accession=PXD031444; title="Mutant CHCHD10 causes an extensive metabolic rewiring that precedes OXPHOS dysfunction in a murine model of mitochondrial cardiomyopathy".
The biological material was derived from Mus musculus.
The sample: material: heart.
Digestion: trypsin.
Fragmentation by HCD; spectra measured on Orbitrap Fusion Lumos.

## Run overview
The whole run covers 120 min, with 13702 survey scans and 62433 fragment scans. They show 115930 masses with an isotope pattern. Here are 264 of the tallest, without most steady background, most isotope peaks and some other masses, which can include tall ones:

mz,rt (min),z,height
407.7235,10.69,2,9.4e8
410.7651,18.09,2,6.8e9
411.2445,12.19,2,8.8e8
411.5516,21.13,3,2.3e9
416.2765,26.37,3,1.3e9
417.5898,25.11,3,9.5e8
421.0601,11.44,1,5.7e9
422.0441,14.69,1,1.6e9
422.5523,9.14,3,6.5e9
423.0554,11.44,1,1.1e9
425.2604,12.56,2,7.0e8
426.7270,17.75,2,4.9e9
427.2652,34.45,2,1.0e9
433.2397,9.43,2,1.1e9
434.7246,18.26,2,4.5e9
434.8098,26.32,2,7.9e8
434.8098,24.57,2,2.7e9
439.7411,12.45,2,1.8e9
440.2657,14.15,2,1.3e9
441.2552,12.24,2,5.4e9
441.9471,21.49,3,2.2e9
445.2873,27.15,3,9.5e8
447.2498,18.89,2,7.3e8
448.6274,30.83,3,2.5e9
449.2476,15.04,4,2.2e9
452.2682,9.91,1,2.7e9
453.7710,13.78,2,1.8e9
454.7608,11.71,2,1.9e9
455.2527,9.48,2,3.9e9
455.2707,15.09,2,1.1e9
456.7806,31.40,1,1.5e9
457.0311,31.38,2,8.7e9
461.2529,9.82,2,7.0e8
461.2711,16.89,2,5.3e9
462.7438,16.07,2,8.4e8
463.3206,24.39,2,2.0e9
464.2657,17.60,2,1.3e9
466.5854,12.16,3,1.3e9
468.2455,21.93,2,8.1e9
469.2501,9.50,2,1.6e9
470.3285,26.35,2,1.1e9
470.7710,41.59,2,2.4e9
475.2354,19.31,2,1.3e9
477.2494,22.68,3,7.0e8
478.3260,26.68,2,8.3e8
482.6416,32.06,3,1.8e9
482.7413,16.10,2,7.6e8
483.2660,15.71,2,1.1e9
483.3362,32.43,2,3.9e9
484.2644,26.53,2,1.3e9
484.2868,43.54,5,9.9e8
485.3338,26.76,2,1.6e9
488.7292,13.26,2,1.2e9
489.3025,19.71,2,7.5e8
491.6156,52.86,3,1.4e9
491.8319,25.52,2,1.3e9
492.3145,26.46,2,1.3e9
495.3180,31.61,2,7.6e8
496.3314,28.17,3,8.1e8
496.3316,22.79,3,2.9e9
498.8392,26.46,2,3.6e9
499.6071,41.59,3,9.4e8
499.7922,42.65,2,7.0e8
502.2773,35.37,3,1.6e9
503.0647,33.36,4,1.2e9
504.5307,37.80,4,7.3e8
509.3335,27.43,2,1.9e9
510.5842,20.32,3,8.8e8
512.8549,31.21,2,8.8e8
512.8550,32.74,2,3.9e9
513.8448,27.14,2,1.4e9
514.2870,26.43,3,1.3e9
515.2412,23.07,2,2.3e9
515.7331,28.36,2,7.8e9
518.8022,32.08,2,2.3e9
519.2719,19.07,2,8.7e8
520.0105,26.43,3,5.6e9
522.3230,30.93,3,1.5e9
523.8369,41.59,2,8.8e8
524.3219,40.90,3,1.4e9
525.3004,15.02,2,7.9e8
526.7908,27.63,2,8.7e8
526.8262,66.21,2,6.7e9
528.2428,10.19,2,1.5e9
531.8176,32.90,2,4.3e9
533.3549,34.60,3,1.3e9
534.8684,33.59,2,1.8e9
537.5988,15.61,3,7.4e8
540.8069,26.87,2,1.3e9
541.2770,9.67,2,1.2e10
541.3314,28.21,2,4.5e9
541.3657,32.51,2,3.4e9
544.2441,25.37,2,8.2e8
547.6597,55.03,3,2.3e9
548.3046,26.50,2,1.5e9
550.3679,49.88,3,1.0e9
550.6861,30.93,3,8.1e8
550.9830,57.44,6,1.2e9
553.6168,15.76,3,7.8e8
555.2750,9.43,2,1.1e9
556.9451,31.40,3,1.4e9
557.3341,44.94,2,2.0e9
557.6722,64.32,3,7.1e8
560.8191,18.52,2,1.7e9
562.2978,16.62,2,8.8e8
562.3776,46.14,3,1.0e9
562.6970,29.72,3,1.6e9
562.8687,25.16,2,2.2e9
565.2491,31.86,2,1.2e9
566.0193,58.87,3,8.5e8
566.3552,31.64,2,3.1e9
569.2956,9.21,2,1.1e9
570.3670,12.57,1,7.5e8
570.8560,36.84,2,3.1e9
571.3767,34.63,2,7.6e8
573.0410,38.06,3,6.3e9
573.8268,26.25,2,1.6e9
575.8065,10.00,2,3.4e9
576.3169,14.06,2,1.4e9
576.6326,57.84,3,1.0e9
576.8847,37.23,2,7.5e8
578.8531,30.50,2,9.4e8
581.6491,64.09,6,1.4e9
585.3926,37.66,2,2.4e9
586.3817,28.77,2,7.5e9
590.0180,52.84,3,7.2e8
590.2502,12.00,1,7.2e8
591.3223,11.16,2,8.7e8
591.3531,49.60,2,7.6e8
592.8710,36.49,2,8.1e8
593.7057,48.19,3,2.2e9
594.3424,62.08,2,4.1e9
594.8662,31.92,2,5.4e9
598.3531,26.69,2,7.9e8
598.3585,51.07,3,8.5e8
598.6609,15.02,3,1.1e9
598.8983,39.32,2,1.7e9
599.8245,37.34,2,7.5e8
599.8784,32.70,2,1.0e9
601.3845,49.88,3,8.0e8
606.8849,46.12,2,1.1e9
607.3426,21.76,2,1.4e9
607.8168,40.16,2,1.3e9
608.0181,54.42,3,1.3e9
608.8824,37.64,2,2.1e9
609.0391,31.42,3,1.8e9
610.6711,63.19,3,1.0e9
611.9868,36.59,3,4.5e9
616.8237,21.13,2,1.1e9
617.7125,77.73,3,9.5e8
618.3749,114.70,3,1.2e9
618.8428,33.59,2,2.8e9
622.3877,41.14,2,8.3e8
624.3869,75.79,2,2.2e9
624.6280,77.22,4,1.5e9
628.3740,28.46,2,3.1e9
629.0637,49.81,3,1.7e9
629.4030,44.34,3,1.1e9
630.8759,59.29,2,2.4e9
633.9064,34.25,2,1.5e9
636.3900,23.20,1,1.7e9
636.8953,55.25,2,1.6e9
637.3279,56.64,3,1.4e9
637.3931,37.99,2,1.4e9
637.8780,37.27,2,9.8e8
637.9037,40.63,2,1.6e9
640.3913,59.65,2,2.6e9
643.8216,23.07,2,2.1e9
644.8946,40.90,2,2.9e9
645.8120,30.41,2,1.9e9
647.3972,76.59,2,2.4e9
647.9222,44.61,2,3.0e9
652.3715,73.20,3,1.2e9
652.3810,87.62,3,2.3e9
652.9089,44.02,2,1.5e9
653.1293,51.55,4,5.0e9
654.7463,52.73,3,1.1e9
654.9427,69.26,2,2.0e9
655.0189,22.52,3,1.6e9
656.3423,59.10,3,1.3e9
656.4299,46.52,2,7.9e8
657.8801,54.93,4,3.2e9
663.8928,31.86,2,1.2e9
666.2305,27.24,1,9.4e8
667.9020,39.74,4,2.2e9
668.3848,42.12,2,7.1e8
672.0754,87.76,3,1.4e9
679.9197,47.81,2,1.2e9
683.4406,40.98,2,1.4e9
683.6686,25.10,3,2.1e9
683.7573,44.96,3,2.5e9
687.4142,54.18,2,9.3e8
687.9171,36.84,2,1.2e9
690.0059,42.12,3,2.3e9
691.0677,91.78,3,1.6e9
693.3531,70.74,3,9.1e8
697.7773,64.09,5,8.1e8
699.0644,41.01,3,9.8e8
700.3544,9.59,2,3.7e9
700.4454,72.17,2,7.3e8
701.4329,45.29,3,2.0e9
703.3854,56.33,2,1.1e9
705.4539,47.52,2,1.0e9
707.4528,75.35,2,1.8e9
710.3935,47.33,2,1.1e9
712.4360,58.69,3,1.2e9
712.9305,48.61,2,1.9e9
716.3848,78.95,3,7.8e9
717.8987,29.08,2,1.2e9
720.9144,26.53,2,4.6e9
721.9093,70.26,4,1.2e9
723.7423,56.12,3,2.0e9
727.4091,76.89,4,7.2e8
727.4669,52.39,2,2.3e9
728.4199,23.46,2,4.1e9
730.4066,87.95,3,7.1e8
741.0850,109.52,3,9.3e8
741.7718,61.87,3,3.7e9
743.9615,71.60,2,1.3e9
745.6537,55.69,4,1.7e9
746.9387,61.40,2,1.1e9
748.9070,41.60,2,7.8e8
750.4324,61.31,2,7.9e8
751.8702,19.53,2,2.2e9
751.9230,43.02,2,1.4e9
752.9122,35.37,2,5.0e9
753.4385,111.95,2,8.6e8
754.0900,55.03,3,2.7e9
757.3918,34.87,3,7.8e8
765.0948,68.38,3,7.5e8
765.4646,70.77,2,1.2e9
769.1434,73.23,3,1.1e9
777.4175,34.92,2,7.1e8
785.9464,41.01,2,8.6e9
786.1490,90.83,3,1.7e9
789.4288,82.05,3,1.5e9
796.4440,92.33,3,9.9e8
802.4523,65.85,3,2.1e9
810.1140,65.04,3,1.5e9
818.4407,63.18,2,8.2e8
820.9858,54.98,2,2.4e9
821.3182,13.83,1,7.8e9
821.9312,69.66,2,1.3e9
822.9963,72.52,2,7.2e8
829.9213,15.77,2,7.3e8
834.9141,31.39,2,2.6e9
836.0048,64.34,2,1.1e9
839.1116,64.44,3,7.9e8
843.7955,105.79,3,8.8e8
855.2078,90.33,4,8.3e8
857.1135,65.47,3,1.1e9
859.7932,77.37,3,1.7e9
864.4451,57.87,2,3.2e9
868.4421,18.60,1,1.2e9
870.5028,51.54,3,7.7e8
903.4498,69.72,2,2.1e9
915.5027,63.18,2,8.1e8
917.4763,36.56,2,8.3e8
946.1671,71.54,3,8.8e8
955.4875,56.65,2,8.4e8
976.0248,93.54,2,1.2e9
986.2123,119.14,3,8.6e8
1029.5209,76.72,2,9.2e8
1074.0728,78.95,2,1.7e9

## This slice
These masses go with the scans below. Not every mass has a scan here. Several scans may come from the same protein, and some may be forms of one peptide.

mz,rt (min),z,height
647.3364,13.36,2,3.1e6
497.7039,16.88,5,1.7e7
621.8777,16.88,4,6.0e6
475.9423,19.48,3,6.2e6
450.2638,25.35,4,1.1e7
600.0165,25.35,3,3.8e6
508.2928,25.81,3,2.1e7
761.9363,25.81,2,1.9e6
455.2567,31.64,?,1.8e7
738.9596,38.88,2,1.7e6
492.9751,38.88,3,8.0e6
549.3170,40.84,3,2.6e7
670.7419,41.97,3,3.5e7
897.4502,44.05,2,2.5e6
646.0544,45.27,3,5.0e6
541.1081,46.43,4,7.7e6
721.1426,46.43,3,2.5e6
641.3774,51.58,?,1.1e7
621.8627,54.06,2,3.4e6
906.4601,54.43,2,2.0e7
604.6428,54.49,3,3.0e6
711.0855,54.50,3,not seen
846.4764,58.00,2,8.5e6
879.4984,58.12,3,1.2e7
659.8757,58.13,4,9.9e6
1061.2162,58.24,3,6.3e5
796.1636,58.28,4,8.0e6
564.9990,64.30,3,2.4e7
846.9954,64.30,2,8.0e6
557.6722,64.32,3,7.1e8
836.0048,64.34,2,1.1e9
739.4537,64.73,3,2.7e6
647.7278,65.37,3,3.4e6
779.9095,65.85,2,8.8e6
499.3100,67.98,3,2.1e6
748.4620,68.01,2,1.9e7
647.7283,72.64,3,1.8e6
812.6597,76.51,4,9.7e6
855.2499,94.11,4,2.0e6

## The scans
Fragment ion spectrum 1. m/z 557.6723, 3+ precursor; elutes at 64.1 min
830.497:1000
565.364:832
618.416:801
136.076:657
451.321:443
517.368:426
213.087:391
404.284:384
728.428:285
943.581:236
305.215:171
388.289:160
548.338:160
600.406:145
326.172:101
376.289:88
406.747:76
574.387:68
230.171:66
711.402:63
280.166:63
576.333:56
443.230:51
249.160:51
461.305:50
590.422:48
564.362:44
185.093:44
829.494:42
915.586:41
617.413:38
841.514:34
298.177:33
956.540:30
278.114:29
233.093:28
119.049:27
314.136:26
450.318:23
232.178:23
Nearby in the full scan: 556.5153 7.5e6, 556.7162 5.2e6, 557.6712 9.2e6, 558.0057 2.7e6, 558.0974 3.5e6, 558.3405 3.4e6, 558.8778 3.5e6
Peptide: (+304.21)-VLTPDLYNK(+304.21), probability 99%
Annotation:
830.497: b5
565.364: y2
618.416: b3
136.076: Y immonium
451.321: y1
517.368: b2
213.087: internal PD
404.284: b1
728.428: y3
943.581: b6
305.215: whole tag
548.338: y2-NH3
600.406: b3-H2O
326.172: internal PDL
376.289: a1
711.402: y3-NH3
590.422: a3
185.093: internal PD-CO
915.586: a6
841.514: y4
956.540: y5
278.114: internal YN
314.136: internal TPD

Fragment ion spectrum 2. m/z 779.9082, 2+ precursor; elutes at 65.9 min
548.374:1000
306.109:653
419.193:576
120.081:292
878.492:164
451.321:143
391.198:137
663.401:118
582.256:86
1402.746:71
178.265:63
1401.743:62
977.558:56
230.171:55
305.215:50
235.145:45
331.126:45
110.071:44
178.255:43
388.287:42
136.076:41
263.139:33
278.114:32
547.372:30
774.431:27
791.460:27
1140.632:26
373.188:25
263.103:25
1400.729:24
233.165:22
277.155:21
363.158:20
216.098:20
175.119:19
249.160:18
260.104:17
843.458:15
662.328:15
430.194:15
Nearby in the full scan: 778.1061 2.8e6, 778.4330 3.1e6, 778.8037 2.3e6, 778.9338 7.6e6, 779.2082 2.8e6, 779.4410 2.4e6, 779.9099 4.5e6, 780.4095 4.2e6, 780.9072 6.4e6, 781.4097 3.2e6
Peptide: no reliable match

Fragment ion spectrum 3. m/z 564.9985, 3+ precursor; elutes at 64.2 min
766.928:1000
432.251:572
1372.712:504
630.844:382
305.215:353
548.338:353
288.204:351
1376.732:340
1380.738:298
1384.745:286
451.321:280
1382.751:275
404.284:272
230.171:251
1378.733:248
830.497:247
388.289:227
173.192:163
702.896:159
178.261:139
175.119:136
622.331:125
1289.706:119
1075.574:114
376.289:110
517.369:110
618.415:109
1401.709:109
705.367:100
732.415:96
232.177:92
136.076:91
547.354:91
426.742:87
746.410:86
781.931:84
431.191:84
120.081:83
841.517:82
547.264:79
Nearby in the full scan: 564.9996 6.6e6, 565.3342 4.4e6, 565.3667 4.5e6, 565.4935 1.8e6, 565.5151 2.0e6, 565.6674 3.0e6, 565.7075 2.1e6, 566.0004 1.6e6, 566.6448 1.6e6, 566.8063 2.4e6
Compared with scan 1, the neutral mass is about 21.98 Da heavier. Recurring here: scan 1's b1, b2, b3, y1 and y4.
Peptide: (+304.21)-VLTPDLYNK(+304.21) with a sodium ion in place of a proton (+21.982 Da); the site is not settled, probability 90%
Annotation:
305.215: whole tag
548.338: y2-NH3
451.321: y1
404.284: b1
1289.706: y8
1075.574: y6
376.289: a1
517.369: b2
618.415: b3
136.076: Y immonium
547.354: y2-H2O
841.517: y4

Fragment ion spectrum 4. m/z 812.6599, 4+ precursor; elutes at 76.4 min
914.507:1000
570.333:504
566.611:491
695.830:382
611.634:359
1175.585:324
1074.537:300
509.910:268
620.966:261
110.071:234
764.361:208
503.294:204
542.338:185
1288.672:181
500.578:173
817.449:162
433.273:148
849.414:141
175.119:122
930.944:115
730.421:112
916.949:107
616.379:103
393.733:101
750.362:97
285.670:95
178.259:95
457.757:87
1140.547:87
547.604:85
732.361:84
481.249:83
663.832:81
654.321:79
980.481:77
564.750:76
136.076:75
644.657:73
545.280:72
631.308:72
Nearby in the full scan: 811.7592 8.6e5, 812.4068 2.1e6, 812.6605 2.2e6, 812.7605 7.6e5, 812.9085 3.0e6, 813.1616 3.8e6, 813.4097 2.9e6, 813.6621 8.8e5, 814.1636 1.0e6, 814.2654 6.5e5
Peptide: (+304.21)-AGHPFM(+15.99)WNEHLGYVLTC(+57.02)PSNLGTGLR, probability 99%
Annotation:
914.507: y9
570.333: b3
566.611: b12+++
695.830: b9++
1175.585: y11
1074.537: y10
509.910: b10+++
620.966: b13+++
110.071: H immonium
764.361: b10++
503.294: y5
542.338: a3
1288.672: y12
817.449: y8
433.273: b2
849.414: b12++
175.119: y1
930.944: b13++
730.421: y7
616.379: y6
285.670: b3++
457.757: y9++
547.604: b11+++
481.249: b6++
980.481: b14++
136.076: Y immonium
631.308: b8++

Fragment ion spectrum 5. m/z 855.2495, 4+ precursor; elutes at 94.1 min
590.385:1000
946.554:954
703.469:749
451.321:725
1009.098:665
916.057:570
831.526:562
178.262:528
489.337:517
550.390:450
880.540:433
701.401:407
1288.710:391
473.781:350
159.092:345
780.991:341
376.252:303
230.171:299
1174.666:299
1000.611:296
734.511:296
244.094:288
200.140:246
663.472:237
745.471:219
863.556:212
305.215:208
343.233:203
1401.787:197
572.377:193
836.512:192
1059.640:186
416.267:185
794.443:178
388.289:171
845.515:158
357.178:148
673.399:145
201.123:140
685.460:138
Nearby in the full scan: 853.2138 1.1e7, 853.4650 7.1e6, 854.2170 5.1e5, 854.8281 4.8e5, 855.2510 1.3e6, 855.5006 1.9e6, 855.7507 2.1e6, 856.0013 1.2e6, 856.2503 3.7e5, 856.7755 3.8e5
Peptide: (+304.21)-ALTLQDLDNIWAAQAGK(+304.21)HEAIVK(+304.21), probability 99%
Annotation:
590.385: b3
946.554: b6
703.469: b4
451.321: y1
1009.098: y13++
916.057: y12++
831.526: b5
489.337: b2
550.390: y2
880.540: y11++
1288.710: b9
159.092: W immonium
780.991: y9++
376.252: b1
1174.666: b8
1000.611: y6
734.511: y4
244.094: internal QD
663.472: y3
745.471: y8++
863.556: y5
305.215: whole tag
1401.787: b10
572.377: b3-H2O
836.512: y10-NH3++
1059.640: b7
357.178: internal LQD
685.460: b4-H2O

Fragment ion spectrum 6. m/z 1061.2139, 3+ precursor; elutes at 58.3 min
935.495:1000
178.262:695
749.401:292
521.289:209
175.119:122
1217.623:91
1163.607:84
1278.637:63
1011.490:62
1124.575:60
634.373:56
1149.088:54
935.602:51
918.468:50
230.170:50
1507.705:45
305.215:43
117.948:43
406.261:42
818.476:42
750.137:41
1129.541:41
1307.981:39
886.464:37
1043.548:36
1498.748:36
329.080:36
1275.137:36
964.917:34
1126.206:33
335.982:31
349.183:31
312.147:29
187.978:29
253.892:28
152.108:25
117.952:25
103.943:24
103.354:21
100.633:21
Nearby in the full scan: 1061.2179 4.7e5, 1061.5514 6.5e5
Peptide: (+304.21)-TDLN(+0.98)HENLK(+304.21)GGDDLDPNYVLSSR, probability 98%
Annotation:
935.495: y8
749.401: b4
521.289: b2
175.119: y1
1163.607: y10
1278.637: y11
634.373: b3
918.468: y8-NH3
1507.705: y14
305.215: whole tag
406.261: b1
1129.541: b7
886.464: b5
349.183: y3

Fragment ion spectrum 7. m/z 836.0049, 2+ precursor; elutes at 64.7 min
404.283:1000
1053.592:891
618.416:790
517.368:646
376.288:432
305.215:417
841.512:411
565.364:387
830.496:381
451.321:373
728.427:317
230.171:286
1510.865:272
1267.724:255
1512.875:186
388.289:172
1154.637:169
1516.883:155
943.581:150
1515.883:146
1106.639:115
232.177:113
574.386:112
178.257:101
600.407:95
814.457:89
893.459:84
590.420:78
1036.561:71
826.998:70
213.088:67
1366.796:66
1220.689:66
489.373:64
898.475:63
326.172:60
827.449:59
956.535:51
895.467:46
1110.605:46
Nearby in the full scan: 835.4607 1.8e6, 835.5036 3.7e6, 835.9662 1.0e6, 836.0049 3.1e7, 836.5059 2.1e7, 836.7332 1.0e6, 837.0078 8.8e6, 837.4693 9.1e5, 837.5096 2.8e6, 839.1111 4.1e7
Same neutral mass as scan 1, at another charge. The peaks in common include scan 1's b3, b5, b6, y1, y2, y3, y4 and y5.
Peptide: (+304.21)-VLTPDLYNK(+304.21), probability 99%
Annotation:
404.283: b1
1053.592: y6
618.416: b3
517.368: b2
376.288: a1
305.215: whole tag
841.512: y4
565.364: y2
830.496: b5
451.321: y1
728.427: y3
1267.724: y8
1154.637: y7
943.581: b6
1106.639: b7
600.407: b3-H2O
590.420: a3
1036.561: y6-NH3
826.998: prec-H2O++
213.088: internal PD
1220.689: b8
489.373: a2
326.172: internal PDL
956.535: y5

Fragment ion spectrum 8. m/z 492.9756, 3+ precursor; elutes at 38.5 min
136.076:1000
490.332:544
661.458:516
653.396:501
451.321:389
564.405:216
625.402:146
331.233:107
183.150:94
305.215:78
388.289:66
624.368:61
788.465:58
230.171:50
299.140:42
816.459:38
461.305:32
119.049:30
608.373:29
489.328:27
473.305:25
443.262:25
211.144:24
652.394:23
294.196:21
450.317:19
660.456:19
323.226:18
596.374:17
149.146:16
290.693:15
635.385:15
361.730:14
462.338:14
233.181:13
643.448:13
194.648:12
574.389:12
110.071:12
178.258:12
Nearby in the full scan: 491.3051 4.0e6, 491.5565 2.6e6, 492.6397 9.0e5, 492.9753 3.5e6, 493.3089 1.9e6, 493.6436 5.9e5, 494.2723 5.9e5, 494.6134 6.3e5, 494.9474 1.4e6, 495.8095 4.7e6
Peptide: GK(+304.21)YYPLK(+304.21), probability 98%
Annotation:
136.076: Y immonium
490.332: b2
661.458: y3
653.396: b3
451.321: y1
564.405: y2
625.402: a3
331.233: y3++
183.150: internal PL-CO
305.215: whole tag
788.465: a4
816.459: b4
473.305: b2-NH3
211.144: internal PL
596.374: internal K(+304.21)Y
635.385: b3-H2O
462.338: a2
643.448: y3-H2O

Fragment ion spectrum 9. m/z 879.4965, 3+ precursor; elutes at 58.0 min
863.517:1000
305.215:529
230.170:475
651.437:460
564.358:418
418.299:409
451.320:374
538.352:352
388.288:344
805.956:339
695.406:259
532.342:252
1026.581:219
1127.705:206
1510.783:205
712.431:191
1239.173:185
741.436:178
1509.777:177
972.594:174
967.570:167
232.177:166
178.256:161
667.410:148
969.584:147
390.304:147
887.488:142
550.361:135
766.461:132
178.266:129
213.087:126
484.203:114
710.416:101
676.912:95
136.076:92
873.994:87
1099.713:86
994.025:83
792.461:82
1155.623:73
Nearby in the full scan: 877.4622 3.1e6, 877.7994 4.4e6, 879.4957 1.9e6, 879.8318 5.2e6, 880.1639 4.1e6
Peptide: (+304.21)-LNYK(+304.21)PQEEYPDLSK(+304.21), probability 99%
Annotation:
863.517: y5
305.215: whole tag
651.437: y3
564.358: b4++
418.299: b1
451.320: y1
538.352: y2
805.956: b8++
695.406: b3
532.342: b2
1026.581: y6
1127.705: b4
1510.783: y10 isotope
741.436: b7++
1509.777: y10
667.410: a3
390.304: a1
887.488: b9++
766.461: y4
213.087: internal PD
484.203: internal PQEE
710.416: internal NYK(+304.21)
676.912: b6++
136.076: Y immonium
1099.713: a4
1155.623: y7

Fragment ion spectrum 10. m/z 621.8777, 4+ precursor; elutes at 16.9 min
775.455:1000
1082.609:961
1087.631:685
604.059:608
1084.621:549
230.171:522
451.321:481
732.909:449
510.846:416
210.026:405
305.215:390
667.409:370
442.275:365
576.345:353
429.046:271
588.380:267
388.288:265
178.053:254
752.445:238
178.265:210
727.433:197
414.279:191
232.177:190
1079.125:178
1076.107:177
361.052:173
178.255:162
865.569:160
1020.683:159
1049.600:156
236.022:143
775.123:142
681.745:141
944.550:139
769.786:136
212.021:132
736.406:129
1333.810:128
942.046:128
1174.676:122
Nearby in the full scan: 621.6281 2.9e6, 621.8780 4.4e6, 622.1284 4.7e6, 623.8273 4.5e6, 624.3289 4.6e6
Peptide: (+304.21)-HGGYK(+304.21)PTDK(+304.21)HK(+304.21), probability 99%
Annotation:
451.321: y1
732.909: b8++
510.846: y3++
305.215: whole tag
667.409: y6++
442.275: b1
576.345: b5++
588.380: y2
414.279: a1
1020.683: y3
681.745: y10+++
1333.810: y6

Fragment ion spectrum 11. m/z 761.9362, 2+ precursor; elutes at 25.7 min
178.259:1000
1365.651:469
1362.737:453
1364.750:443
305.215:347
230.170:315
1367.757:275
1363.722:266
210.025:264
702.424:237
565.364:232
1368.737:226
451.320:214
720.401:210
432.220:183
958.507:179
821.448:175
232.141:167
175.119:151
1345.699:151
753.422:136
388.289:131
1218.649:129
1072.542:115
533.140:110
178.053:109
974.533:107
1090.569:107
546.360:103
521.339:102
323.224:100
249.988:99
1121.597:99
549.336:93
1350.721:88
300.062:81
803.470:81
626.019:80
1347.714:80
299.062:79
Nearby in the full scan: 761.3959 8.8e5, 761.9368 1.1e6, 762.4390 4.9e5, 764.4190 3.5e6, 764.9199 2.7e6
Peptide: (+304.21)-PFGNTHNK(+304.21), probability 99%
Annotation:
305.215: whole tag
702.424: y3
565.364: y2
451.320: y1
720.401: b4
958.507: b6
821.448: b5
753.422: prec-NH3++
1072.542: b7
974.533: y6
521.339: a2
1121.597: y7
549.336: b2
803.470: y4

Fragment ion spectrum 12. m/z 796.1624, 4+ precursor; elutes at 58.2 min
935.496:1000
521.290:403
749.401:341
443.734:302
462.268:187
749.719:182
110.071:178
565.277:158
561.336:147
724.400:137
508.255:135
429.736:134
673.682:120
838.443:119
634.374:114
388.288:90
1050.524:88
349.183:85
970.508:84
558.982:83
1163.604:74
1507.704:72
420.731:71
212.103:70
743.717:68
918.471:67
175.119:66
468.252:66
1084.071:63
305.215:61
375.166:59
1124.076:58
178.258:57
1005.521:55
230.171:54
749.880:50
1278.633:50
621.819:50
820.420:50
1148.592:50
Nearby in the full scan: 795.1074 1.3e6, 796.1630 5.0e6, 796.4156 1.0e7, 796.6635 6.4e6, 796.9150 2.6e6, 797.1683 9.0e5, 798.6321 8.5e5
Same neutral mass as scan 6, in a different charge state and at about the same time. The peaks in common include scan 6's b3, b4, y1, y3, y8, y10, y11 and y14.
Peptide: (+304.21)-TDLN(+0.98)HENLK(+304.21)GGDDLDPNYVLSSR, probability 99%
Annotation:
935.496: y8
521.290: b2
749.401: b4
443.734: b5++
462.268: y4
749.719: b15+++
110.071: H immonium
565.277: b7++
561.336: y5
724.400: y6
508.255: b6++
673.682: b13+++
838.443: y7
634.374: b3
1050.524: y9
349.183: y3
970.508: y15++
558.982: b9+++
1163.604: y10
1507.704: y14
212.103: internal PN
918.471: y8-NH3
175.119: y1
468.252: y8++
1084.071: y17++
305.215: whole tag
375.166: internal PNY
1124.076: b15++
1278.633: y11
621.819: b8++
1148.592: y18++

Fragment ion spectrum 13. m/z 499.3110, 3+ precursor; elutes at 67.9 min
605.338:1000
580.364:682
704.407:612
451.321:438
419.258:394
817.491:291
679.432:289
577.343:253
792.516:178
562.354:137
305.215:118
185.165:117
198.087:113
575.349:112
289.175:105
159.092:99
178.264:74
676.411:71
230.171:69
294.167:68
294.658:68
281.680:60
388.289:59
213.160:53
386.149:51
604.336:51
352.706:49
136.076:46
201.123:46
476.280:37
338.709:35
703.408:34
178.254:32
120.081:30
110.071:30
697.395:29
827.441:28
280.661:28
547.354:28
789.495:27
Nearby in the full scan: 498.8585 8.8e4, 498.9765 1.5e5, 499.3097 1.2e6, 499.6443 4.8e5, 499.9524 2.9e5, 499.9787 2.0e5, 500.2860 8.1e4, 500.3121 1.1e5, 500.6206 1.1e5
Peptide: (+304.21)-NWVLVEK(+304.21), probability 99%
Annotation:
605.338: b2
580.364: y2
704.407: b3
451.321: y1
419.258: b1
817.491: b4
679.432: y3
577.343: a2
792.516: y4
562.354: y2-H2O
305.215: whole tag
185.165: internal VL-CO
159.092: W immonium
676.411: a3
281.680: y2-H2O++
213.160: internal VL
789.495: a4

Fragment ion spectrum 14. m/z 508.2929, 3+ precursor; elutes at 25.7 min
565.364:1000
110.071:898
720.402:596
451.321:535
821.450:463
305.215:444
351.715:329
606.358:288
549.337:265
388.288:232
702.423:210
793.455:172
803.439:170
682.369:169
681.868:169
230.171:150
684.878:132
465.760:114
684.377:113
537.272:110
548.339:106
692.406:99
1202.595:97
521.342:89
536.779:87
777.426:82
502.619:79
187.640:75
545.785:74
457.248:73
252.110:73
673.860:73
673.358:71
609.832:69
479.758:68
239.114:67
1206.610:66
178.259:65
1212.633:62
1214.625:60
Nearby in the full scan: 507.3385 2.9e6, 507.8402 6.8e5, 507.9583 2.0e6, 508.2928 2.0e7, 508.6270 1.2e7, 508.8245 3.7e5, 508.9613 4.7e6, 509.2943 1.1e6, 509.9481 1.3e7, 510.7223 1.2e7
Same neutral mass as scan 11, at another charge and at about the same time. Shared peaks include that scan's b2, b4, b5, y1, y2 and y3.
Peptide: (+304.21)-PFGNTHNK(+304.21), probability 99%
Annotation:
565.364: y2
110.071: H immonium
720.402: b4
451.321: y1
821.450: b5
305.215: whole tag
351.715: y3++
606.358: b3
549.337: b2
702.423: y3
793.455: a5
803.439: b5-H2O
548.339: y2-NH3
692.406: a4
521.342: a2
536.779: b7++
502.619: prec-NH3+++
252.110: internal HN
479.758: b6++
239.114: internal TH

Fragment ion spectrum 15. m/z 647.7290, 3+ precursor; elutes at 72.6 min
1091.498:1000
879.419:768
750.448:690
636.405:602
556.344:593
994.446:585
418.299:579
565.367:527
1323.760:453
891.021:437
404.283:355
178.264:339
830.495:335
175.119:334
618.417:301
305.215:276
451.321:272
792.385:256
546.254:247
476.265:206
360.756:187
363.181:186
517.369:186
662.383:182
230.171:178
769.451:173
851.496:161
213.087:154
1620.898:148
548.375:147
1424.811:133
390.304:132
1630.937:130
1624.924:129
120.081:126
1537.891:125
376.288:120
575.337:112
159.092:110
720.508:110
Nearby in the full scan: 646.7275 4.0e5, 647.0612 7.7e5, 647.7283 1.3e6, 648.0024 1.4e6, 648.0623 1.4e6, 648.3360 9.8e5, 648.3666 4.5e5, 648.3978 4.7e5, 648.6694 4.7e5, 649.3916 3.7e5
Against scan 7, this peptide measures about 270.17 Da heavier. Shared peaks include scan 7's b1, b2, b3 and b5. Shifted by that mass: that scan's y6 to 1323.760 (y8 here), y7 to 1424.811 (y9 here), y8 to 1537.891 (y10 here).
Peptide: (+304.21)-VLTPDLYN(+0.98)K(+304.21)LR, probability 98%
Annotation:
556.344: y6++
1323.760: y8
404.283: b1
830.495: b5
175.119: y1
618.417: b3
305.215: whole tag
360.756: y3++
517.369: b2
662.383: y8++
769.451: y10++
1424.811: y9
1537.891: y10
376.288: a1
720.508: y3

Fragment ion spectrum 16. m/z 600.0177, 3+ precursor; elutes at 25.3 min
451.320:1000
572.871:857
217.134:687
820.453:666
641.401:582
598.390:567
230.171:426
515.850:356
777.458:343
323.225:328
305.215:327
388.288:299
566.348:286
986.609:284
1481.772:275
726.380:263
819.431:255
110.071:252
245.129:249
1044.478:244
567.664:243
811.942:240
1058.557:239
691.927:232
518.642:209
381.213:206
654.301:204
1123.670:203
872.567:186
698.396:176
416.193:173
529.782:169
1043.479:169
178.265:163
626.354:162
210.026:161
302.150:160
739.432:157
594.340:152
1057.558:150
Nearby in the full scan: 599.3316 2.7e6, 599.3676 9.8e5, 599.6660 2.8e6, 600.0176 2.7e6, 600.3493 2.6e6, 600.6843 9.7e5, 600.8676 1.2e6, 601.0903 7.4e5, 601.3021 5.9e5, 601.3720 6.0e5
Peptide: PFGNTHNK(+304.21)FK(+304.21), probability 99%
Annotation:
451.320: y1
572.871: y4++
217.134: a2
641.401: y5++
598.390: y2
515.850: y3++
777.458: y8++
305.215: whole tag
110.071: H immonium
245.129: b2
567.664: y9+++
691.927: y6++
518.642: y8+++
654.301: b6
416.193: b4
302.150: b3
594.340: prec-NH3+++

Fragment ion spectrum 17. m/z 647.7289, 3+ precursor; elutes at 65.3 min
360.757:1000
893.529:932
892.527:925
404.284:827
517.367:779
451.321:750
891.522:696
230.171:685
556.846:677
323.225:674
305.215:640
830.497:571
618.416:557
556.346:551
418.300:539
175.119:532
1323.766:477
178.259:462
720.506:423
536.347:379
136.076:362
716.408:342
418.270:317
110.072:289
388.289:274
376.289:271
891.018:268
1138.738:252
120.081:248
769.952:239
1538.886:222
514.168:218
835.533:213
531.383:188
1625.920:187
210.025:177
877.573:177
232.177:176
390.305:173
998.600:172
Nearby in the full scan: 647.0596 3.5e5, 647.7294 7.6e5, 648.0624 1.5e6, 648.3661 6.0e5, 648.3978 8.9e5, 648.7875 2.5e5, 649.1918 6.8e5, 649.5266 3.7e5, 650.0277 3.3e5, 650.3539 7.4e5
The same precursor as scan 15, but 7 min earlier. Recurring here: scan 15's b2, b3, b5, y1, y3, y3++, y6++ and y8.
Peptide: (+304.21)-VLTPDLYN(+0.98)K(+304.21)LR, probability 99%
Annotation:
360.757: y3++
404.284: b1
517.367: b2
556.846: y6++ isotope
305.215: whole tag
830.497: b5
618.416: b3
556.346: y6++
175.119: y1
1323.766: y8
720.506: y3
136.076: Y immonium
418.270: y4++
376.289: a1
835.533: y4
998.600: y5

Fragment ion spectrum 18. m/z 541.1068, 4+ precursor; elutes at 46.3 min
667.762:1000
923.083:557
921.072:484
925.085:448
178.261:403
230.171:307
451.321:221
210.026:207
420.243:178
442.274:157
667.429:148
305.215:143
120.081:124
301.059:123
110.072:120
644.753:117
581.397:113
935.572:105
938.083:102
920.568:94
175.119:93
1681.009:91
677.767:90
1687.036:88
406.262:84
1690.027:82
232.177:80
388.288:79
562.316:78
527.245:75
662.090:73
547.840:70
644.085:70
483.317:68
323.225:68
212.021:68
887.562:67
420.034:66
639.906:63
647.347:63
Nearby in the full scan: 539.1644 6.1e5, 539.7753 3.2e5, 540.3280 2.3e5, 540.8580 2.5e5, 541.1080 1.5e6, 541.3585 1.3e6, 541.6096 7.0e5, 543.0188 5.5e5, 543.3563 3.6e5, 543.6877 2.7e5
Peptide: (+304.21)-DIK(+304.21)EIAK(+304.21)K(+304.21), probability 90%
Annotation:
451.321: y1
420.243: b1
305.215: whole tag
581.397: y7+++
547.840: b4++
483.317: b3++
639.906: b6++

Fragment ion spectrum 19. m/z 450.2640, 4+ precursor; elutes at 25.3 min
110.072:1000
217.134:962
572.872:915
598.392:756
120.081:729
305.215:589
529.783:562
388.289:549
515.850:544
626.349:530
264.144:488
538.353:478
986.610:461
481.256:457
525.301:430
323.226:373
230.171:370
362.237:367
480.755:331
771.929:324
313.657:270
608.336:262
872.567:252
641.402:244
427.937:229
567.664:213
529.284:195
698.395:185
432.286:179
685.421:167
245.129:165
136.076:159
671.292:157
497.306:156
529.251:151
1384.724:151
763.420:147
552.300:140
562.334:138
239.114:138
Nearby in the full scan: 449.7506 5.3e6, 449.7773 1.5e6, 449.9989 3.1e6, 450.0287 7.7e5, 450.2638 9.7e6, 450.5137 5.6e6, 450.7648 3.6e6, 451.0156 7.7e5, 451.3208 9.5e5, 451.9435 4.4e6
The same neutral mass as scan 16, at another charge and at about the same time. Recurring here: that scan's b2, y2, y3++, y4++, y5++ and y9+++.
Peptide: PFGNTHNK(+304.21)FK(+304.21), probability 99%
Annotation:
110.072: H immonium
217.134: a2
572.872: y4++
598.392: y2
120.081: F immonium
305.215: whole tag
515.850: y3++
641.402: y5++
427.937: y5+++
567.664: y9+++
245.129: b2

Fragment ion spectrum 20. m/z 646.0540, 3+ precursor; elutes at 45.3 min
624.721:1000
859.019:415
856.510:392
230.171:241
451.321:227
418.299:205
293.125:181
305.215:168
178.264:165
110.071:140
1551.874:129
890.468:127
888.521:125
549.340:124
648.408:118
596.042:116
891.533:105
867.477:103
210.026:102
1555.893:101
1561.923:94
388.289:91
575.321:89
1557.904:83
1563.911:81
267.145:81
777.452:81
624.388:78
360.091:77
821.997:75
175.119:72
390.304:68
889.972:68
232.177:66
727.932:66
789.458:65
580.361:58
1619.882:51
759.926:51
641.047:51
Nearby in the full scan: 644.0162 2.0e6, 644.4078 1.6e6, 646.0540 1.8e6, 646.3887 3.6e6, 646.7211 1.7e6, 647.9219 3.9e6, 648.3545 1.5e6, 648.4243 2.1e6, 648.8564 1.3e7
Peptide: (+304.21)-LMVEM(+15.99)EK(+304.21)K(+304.21), probability 99%
Annotation:
624.721: prec-CH4SO+++
451.321: y1
418.299: b1
305.215: whole tag
549.340: b2
648.408: b3
777.452: b4
390.304: a1
727.932: y7-CH4SO++
759.926: y7++

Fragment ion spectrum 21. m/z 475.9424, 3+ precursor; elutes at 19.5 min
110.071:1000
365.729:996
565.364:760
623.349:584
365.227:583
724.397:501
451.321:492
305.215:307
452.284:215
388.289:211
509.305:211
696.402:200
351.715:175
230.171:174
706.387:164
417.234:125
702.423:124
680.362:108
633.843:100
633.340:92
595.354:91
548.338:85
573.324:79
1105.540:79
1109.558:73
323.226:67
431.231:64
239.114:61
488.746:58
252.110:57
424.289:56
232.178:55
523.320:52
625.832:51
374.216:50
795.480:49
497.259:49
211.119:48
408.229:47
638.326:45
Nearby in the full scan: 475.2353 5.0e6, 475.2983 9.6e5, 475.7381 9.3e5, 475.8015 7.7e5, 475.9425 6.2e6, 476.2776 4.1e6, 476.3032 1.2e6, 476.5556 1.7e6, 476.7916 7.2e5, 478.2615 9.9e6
Relative to scan 14, the neutral mass is about 97.05 Da lighter. The peaks in common include that scan's y1, y2, y3 and y3++. Shifted by that mass, divided by the ion's charge: scan 14's b2 to 452.284 (b1 here), b3 to 509.305 (b2 here), b4 to 623.349 (b3 here), b5 to 724.397 (b4 here), b6++ to 431.231 (b5++ here).
Peptide: (+304.21)-FGNTHNK(+304.21), probability 99%
Annotation:
110.071: H immonium
565.364: y2
623.349: b3
724.397: b4
451.321: y1
305.215: whole tag
452.284: b1
509.305: b2
696.402: a4
351.715: y3++
706.387: b4-H2O
702.423: y3
595.354: a3
548.338: y2-NH3
431.231: b5++
239.114: internal TH
252.110: internal HN
424.289: a1
211.119: internal TH-CO

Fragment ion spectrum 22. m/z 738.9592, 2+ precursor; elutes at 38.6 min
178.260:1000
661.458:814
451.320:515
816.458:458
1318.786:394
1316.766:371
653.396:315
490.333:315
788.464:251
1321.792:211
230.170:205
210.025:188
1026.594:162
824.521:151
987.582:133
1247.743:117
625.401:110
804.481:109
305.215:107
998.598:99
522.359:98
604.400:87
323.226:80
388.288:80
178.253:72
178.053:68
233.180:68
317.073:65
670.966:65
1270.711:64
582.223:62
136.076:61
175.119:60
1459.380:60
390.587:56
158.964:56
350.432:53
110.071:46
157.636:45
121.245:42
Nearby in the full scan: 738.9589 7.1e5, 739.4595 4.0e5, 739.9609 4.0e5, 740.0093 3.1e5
Same neutral mass as scan 8, at another charge and at about the same time. Shared peaks include that scan's b2, b3, b4, y1 and y3.
Peptide: GK(+304.21)YYPLK(+304.21), probability 90%
Annotation:
661.458: y3
451.320: y1
816.458: b4
653.396: b3
490.333: b2
788.464: a4
1026.594: b6
824.521: y4
987.582: y5
625.401: a3
305.215: whole tag
998.598: a6
136.076: Y immonium

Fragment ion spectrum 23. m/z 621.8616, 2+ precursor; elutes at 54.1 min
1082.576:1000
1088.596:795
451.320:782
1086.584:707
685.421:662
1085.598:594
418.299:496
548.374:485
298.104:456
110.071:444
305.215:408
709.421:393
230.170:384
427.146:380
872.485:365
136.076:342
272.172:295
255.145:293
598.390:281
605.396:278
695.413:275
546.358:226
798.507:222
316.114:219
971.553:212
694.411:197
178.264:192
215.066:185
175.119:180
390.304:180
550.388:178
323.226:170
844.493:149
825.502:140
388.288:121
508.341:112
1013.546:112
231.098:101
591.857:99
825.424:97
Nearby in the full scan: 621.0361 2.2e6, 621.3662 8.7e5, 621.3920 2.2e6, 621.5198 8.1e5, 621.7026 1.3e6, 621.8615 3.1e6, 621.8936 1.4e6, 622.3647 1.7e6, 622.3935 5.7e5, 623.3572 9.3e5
Peptide: (+304.21)-LQYYVPR, probability 99%
Annotation:
418.299: b1
305.215: whole tag
709.421: b3
872.485: b4
136.076: Y immonium
272.172: y2
255.145: y2-NH3
546.358: b2
971.553: b5
175.119: y1
390.304: a1
844.493: a4
825.424: y6

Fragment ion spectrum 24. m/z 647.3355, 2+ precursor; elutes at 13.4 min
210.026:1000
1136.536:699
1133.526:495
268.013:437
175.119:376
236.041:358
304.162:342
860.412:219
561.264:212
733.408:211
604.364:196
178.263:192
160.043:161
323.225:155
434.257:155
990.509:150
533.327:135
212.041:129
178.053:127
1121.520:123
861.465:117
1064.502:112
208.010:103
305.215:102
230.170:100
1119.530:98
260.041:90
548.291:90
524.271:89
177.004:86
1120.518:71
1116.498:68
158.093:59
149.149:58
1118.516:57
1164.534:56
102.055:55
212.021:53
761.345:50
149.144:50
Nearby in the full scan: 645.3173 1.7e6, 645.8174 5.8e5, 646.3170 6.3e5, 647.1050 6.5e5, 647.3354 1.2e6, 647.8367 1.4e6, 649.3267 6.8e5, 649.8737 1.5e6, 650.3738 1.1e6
Peptide: (+304.21)-EVAEQEER, probability 99%
Annotation:
175.119: y1
304.162: y2
860.412: y7
561.264: y4
733.408: b4
604.364: b3
434.257: b1
990.509: b6
533.327: b2
861.465: b5
305.215: whole tag
158.093: y1-NH3
102.055: E immonium
761.345: y6

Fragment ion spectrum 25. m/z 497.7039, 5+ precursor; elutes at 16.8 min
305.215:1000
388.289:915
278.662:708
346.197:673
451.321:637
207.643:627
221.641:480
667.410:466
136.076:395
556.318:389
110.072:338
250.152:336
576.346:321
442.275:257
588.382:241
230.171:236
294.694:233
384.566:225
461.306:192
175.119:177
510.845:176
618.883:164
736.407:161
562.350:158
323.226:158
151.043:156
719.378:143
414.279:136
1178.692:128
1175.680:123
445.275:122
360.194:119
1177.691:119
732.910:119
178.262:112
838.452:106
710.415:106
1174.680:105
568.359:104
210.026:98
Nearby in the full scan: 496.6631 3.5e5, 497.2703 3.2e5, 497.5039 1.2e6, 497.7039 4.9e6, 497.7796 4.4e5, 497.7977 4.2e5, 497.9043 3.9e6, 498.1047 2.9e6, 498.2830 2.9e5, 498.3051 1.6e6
The same neutral mass as scan 10, at another charge and at about the same time. The peaks in common include scan 10's b1, b5++, b8++, y1, y2, y3++ and y6++.
Peptide: (+304.21)-HGGYK(+304.21)PTDK(+304.21)HK(+304.21), probability 99%
Annotation:
305.215: whole tag
278.662: b3++
451.321: y1
221.641: b1++
667.410: y6++
136.076: Y immonium
556.318: b3
110.072: H immonium
250.152: b2++
576.346: b5++
442.275: b1
588.382: y2
294.694: y2++
384.566: b5+++
510.845: y3++
618.883: y5++
719.378: b4
414.279: a1
445.275: y6+++
360.194: b4++
732.910: b8++
710.415: internal GGYK(+304.21)
568.359: y4++

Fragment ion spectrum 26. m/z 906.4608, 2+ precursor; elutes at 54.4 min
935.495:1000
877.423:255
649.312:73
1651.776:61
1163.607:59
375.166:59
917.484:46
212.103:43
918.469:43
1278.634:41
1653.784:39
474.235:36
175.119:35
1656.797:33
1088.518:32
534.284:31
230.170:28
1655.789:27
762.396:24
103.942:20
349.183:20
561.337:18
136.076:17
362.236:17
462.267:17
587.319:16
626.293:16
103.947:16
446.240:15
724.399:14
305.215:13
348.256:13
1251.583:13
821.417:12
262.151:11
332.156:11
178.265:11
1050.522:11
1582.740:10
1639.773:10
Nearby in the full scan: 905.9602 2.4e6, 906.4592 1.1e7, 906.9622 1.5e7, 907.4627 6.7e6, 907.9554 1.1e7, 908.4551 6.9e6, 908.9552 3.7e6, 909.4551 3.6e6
Relative to scan 6, the neutral mass is about 1369.71 Da lighter. Shared peaks include that scan's y1, y3, y8, y10 and y11.
Peptide: (+304.21)-GGDDLDPNYVLSSR, probability 99%
Annotation:
935.495: y8
877.423: b6
649.312: b4
1163.607: y10
375.166: internal PNY
917.484: y8-H2O
212.103: internal PN
918.469: y8-NH3
1278.634: y11
474.235: internal PNYV
175.119: y1
1088.518: b8
534.284: b3
762.396: b5
349.183: y3
561.337: y5
136.076: Y immonium
362.236: b1
462.267: y4
587.319: internal PNYVL
724.399: y6
305.215: whole tag
1251.583: b9
821.417: y7-NH3
262.151: y2
332.156: y3-NH3
1050.522: y9

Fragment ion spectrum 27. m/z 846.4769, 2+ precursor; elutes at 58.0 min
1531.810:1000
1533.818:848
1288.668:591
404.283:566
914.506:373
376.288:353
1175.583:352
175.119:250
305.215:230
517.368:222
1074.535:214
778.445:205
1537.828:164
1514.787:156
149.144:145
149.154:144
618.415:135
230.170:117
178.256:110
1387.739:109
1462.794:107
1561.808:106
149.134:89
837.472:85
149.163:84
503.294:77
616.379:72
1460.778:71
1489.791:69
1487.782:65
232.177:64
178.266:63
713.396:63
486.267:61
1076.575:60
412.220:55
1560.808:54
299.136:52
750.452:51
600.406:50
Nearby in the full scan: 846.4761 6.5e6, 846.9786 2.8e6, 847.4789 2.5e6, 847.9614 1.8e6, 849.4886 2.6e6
Compared with scan 4, this peptide measures about 1555.67 Da lighter. The peaks in common include scan 4's y1, y5, y6, y9, y10, y11 and y12.
Peptide: (+304.21)-VLTC(+57.02)PSNLGTGLR, probability 99%
Annotation:
1288.668: y12
404.283: b1
914.506: y9
376.288: a1
1175.583: y11
175.119: y1
305.215: whole tag
517.368: b2
1074.535: y10
778.445: b4
618.415: b3
837.472: prec-H2O++
503.294: y5
616.379: y6
713.396: y7-NH3
486.267: y5-NH3
1076.575: b7
412.220: internal PSNL
299.136: internal PSN
750.452: a4
600.406: b3-H2O

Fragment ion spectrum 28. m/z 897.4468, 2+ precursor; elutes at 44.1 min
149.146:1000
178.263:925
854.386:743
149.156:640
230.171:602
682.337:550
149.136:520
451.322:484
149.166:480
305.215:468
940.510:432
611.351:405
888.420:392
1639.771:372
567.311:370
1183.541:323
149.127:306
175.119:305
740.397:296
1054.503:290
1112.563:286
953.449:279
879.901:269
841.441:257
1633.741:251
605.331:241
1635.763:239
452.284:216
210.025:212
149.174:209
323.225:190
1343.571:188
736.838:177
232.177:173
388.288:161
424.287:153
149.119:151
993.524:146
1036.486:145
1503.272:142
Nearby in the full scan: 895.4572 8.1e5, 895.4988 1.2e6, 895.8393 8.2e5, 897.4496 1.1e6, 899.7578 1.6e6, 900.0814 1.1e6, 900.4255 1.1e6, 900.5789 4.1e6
Peptide: (+304.21)-FDDGDVTEC(+57.02)K(+304.21), probability 99%
Annotation:
854.386: b5
682.337: b3
451.322: y1
305.215: whole tag
940.510: y5
611.351: y2
567.311: b2
1183.541: b8
740.397: y3
1054.503: b7
1112.563: y7
953.449: b6
841.441: y4
452.284: b1
1343.571: b9
424.287: a1
1036.486: b7-H2O

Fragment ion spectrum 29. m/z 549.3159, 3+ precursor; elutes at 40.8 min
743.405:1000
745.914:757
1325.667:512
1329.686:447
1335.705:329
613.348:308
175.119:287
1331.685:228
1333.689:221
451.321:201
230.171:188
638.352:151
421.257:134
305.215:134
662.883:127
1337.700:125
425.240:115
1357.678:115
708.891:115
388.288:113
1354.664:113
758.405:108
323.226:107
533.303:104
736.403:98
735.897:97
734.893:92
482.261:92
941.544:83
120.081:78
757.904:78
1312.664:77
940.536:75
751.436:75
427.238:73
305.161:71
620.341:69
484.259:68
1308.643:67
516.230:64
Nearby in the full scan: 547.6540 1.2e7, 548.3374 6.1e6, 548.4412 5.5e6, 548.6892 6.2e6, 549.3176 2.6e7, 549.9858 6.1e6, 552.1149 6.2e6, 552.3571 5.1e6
Peptide: (+304.21)-GGNMK(+304.21)EVFR, probability 98%
Annotation:
613.348: b6++
175.119: y1
421.257: y3
305.215: whole tag
662.883: b7++
533.303: b3
120.081: F immonium
305.161: y2-NH3

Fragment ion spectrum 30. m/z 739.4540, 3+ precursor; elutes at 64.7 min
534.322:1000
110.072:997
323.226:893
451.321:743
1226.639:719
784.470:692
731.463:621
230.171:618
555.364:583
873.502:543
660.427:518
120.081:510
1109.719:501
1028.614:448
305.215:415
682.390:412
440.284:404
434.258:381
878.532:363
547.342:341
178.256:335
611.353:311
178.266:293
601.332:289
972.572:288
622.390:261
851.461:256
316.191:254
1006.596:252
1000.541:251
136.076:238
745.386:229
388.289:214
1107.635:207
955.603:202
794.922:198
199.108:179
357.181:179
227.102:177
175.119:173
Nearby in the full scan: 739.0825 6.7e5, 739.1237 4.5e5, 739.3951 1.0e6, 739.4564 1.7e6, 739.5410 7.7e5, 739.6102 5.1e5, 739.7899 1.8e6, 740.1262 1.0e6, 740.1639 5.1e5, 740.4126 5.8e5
Peptide: (+304.21)-ELLAFQTPEK(+304.21)K(+304.21), probability 99%
Annotation:
451.321: y1
731.463: b4
555.364: y4++
660.427: b3
120.081: F immonium
1109.719: y4
305.215: whole tag
434.258: b1
878.532: b5
547.342: b2
1006.596: b6
1107.635: b7

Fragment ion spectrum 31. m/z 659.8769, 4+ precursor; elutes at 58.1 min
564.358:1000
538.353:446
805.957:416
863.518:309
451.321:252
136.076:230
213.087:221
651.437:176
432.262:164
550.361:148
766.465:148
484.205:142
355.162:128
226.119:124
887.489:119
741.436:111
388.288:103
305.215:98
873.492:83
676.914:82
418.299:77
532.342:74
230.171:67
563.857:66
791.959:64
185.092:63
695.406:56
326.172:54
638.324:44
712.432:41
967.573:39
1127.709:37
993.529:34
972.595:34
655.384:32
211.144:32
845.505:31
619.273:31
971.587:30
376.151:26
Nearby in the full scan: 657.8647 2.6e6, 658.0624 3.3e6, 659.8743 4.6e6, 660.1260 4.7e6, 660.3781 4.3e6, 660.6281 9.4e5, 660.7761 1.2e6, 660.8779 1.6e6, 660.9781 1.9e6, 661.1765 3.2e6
Same neutral mass as scan 9, at another charge and at about the same time. Shared peaks include scan 9's b7++, b8++, b9++, y1, y2, y3, y4 and y5.
Peptide: (+304.21)-LNYK(+304.21)PQEEYPDLSK(+304.21), probability 99%
Annotation:
564.358: b4++
538.353: y2
805.957: b8++
863.518: y5
451.321: y1
136.076: Y immonium
213.087: internal PD
651.437: y3
432.262: y5++
766.465: y4
484.205: internal PQEE
355.162: internal PQE
226.119: internal PQ
887.489: b9++
741.436: b7++
305.215: whole tag
676.914: b6++
418.299: b1
532.342: b2
185.092: internal PD-CO
695.406: b3
326.172: internal PDL
1127.709: b4
993.529: b11++
845.505: y5-H2O
376.151: internal YPD

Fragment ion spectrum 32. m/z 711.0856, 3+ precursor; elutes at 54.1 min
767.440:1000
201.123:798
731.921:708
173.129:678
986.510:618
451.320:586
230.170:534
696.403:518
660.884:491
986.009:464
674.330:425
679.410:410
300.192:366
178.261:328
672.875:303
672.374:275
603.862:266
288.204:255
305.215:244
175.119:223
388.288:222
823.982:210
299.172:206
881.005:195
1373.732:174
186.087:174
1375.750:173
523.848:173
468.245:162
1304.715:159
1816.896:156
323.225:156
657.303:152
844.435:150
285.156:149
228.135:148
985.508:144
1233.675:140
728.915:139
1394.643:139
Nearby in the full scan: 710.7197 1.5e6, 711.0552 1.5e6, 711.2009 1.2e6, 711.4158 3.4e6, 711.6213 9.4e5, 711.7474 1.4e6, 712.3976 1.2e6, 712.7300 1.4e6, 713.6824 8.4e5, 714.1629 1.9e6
Peptide: SLVANLAAANC(+57.02)YK(+304.21)K(+304.21), probability 90%
Annotation:
767.440: y8++
201.123: b2
731.921: y7++
173.129: a2
451.320: y1
696.403: y6++
660.884: y5++
300.192: b3
603.862: y4++
305.215: whole tag
823.982: y9++
299.172: internal ANL
881.005: y10++
186.087: internal AN
523.848: y3++
468.245: b5-NH3
285.156: internal VAN
228.135: internal NL

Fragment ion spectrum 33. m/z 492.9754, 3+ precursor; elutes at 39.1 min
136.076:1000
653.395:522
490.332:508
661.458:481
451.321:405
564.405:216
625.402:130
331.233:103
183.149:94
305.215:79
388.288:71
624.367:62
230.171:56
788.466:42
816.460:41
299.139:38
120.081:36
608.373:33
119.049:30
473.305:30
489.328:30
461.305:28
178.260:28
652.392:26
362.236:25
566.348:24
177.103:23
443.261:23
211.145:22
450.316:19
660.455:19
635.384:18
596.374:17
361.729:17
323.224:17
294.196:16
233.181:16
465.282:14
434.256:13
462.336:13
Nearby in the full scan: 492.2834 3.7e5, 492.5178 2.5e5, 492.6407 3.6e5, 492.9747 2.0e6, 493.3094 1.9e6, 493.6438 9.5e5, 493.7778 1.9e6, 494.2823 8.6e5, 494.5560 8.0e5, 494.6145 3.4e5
Same neutral mass as scan 22, at another charge and at about the same time. Recurring here: that scan's b2, b3, b4, y1 and y3.
Peptide: GK(+304.21)YYPLK(+304.21), probability 98%
Annotation:
136.076: Y immonium
653.395: b3
490.332: b2
661.458: y3
451.321: y1
564.405: y2
625.402: a3
331.233: y3++
183.149: internal PL-CO
305.215: whole tag
788.466: a4
816.460: b4
473.305: b2-NH3
211.145: internal PL
635.384: b3-H2O
596.374: internal K(+304.21)Y
462.336: a2

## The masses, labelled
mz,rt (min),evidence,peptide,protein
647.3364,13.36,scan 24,(+304.21)-EVAEQEER,Epn2 (or a close relative)
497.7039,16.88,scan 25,(+304.21)-HGGYK(+304.21)PTDK(+304.21)HK(+304.21),Ckm
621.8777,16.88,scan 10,(+304.21)-HGGYK(+304.21)PTDK(+304.21)HK(+304.21),Ckm
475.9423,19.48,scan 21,(+304.21)-FGNTHNK(+304.21),Ckm
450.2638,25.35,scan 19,PFGNTHNK(+304.21)FK(+304.21),Ckm
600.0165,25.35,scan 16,PFGNTHNK(+304.21)FK(+304.21),Ckm
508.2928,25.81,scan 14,(+304.21)-PFGNTHNK(+304.21),Ckm
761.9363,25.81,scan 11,(+304.21)-PFGNTHNK(+304.21),Ckm
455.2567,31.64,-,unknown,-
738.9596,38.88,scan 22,GK(+304.21)YYPLK(+304.21),Ckm
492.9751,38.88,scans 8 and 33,GK(+304.21)YYPLK(+304.21),Ckm
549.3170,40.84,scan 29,(+304.21)-GGNMK(+304.21)EVFR,Ckm
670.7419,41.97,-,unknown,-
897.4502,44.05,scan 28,(+304.21)-FDDGDVTEC(+57.02)K(+304.21),Usp9x (or a close relative)
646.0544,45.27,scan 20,(+304.21)-LMVEM(+15.99)EK(+304.21)K(+304.21),Ckm
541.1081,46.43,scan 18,(+304.21)-DIK(+304.21)EIAK(+304.21)K(+304.21),Adk
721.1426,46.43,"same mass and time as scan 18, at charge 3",(+304.21)-DIK(+304.21)EIAK(+304.21)K(+304.21),Adk
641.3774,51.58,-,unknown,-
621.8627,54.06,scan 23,(+304.21)-LQYYVPR,Usp9x
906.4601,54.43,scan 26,(+304.21)-GGDDLDPNYVLSSR,Ckm (or a close relative)
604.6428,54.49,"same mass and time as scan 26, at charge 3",(+304.21)-GGDDLDPNYVLSSR,Ckm (or a close relative)
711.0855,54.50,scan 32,SLVANLAAANC(+57.02)YK(+304.21)K(+304.21),Adk
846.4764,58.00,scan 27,(+304.21)-VLTC(+57.02)PSNLGTGLR,Ckm
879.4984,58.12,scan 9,(+304.21)-LNYK(+304.21)PQEEYPDLSK(+304.21),Ckm
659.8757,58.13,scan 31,(+304.21)-LNYK(+304.21)PQEEYPDLSK(+304.21),Ckm
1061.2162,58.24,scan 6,(+304.21)-TDLN(+0.98)HENLK(+304.21)GGDDLDPNYVLSSR,Ckm
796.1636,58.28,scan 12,(+304.21)-TDLN(+0.98)HENLK(+304.21)GGDDLDPNYVLSSR,Ckm
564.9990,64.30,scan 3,"(+304.21)-VLTPDLYNK(+304.21) plus a sodium ion in place of a proton (+21.982 Da), site not determined",Ckm
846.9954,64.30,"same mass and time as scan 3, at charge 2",(+304.21)-VLTPDLYNK(+304.21) with a sodium ion in place of a proton (+21.982 Da) (unlocalised),Ckm
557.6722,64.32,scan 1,(+304.21)-VLTPDLYNK(+304.21),Ckm
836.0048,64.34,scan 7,(+304.21)-VLTPDLYNK(+304.21),Ckm
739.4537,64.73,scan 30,(+304.21)-ELLAFQTPEK(+304.21)K(+304.21),Usp9x
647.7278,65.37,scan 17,(+304.21)-VLTPDLYN(+0.98)K(+304.21)LR,Ckm
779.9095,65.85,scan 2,unknown,-
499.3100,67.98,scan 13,(+304.21)-NWVLVEK(+304.21),Adk
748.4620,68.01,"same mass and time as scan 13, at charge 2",(+304.21)-NWVLVEK(+304.21),Adk
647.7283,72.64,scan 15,(+304.21)-VLTPDLYN(+0.98)K(+304.21)LR,Ckm
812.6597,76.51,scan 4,(+304.21)-AGHPFM(+15.99)WNEHLGYVLTC(+57.02)PSNLGTGLR,Ckm
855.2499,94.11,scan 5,(+304.21)-ALTLQDLDNIWAAQAGK(+304.21)HEAIVK(+304.21),Usp9x

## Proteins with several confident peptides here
- Scans 1, 3, 4, 6, 7, 8, 9, 10, 11, 12, 14, 15, 16, 17, 19, 20, 21, 22, 25, 26, 27, 29, 31 and 33: 14 peptides of Creatine kinase M-type (Ckm, P07310). These scans cover residues 2-25, 33-43, 97-130, 171-177, 243-251, 267-292 and 359-366 of its 381 residues. 1 of the peptides could also come from a close relative.
- Scans 5, 23, 28 and 30: 4 peptides of Ubiquitin carboxyl-terminal hydrolase 9X (Usp9x, P70398). These scans cover residues 425-447, 1436-1446, 1659-1665 and 1900-1909 of its 2559 residues. 1 of the peptides could also come from a close relative.
- Scans 13, 18 and 32: 3 peptides of Adenosine kinase (Adk, P55264). These scans cover residues 149-162, 171-177 and 256-263 of its 361 residues.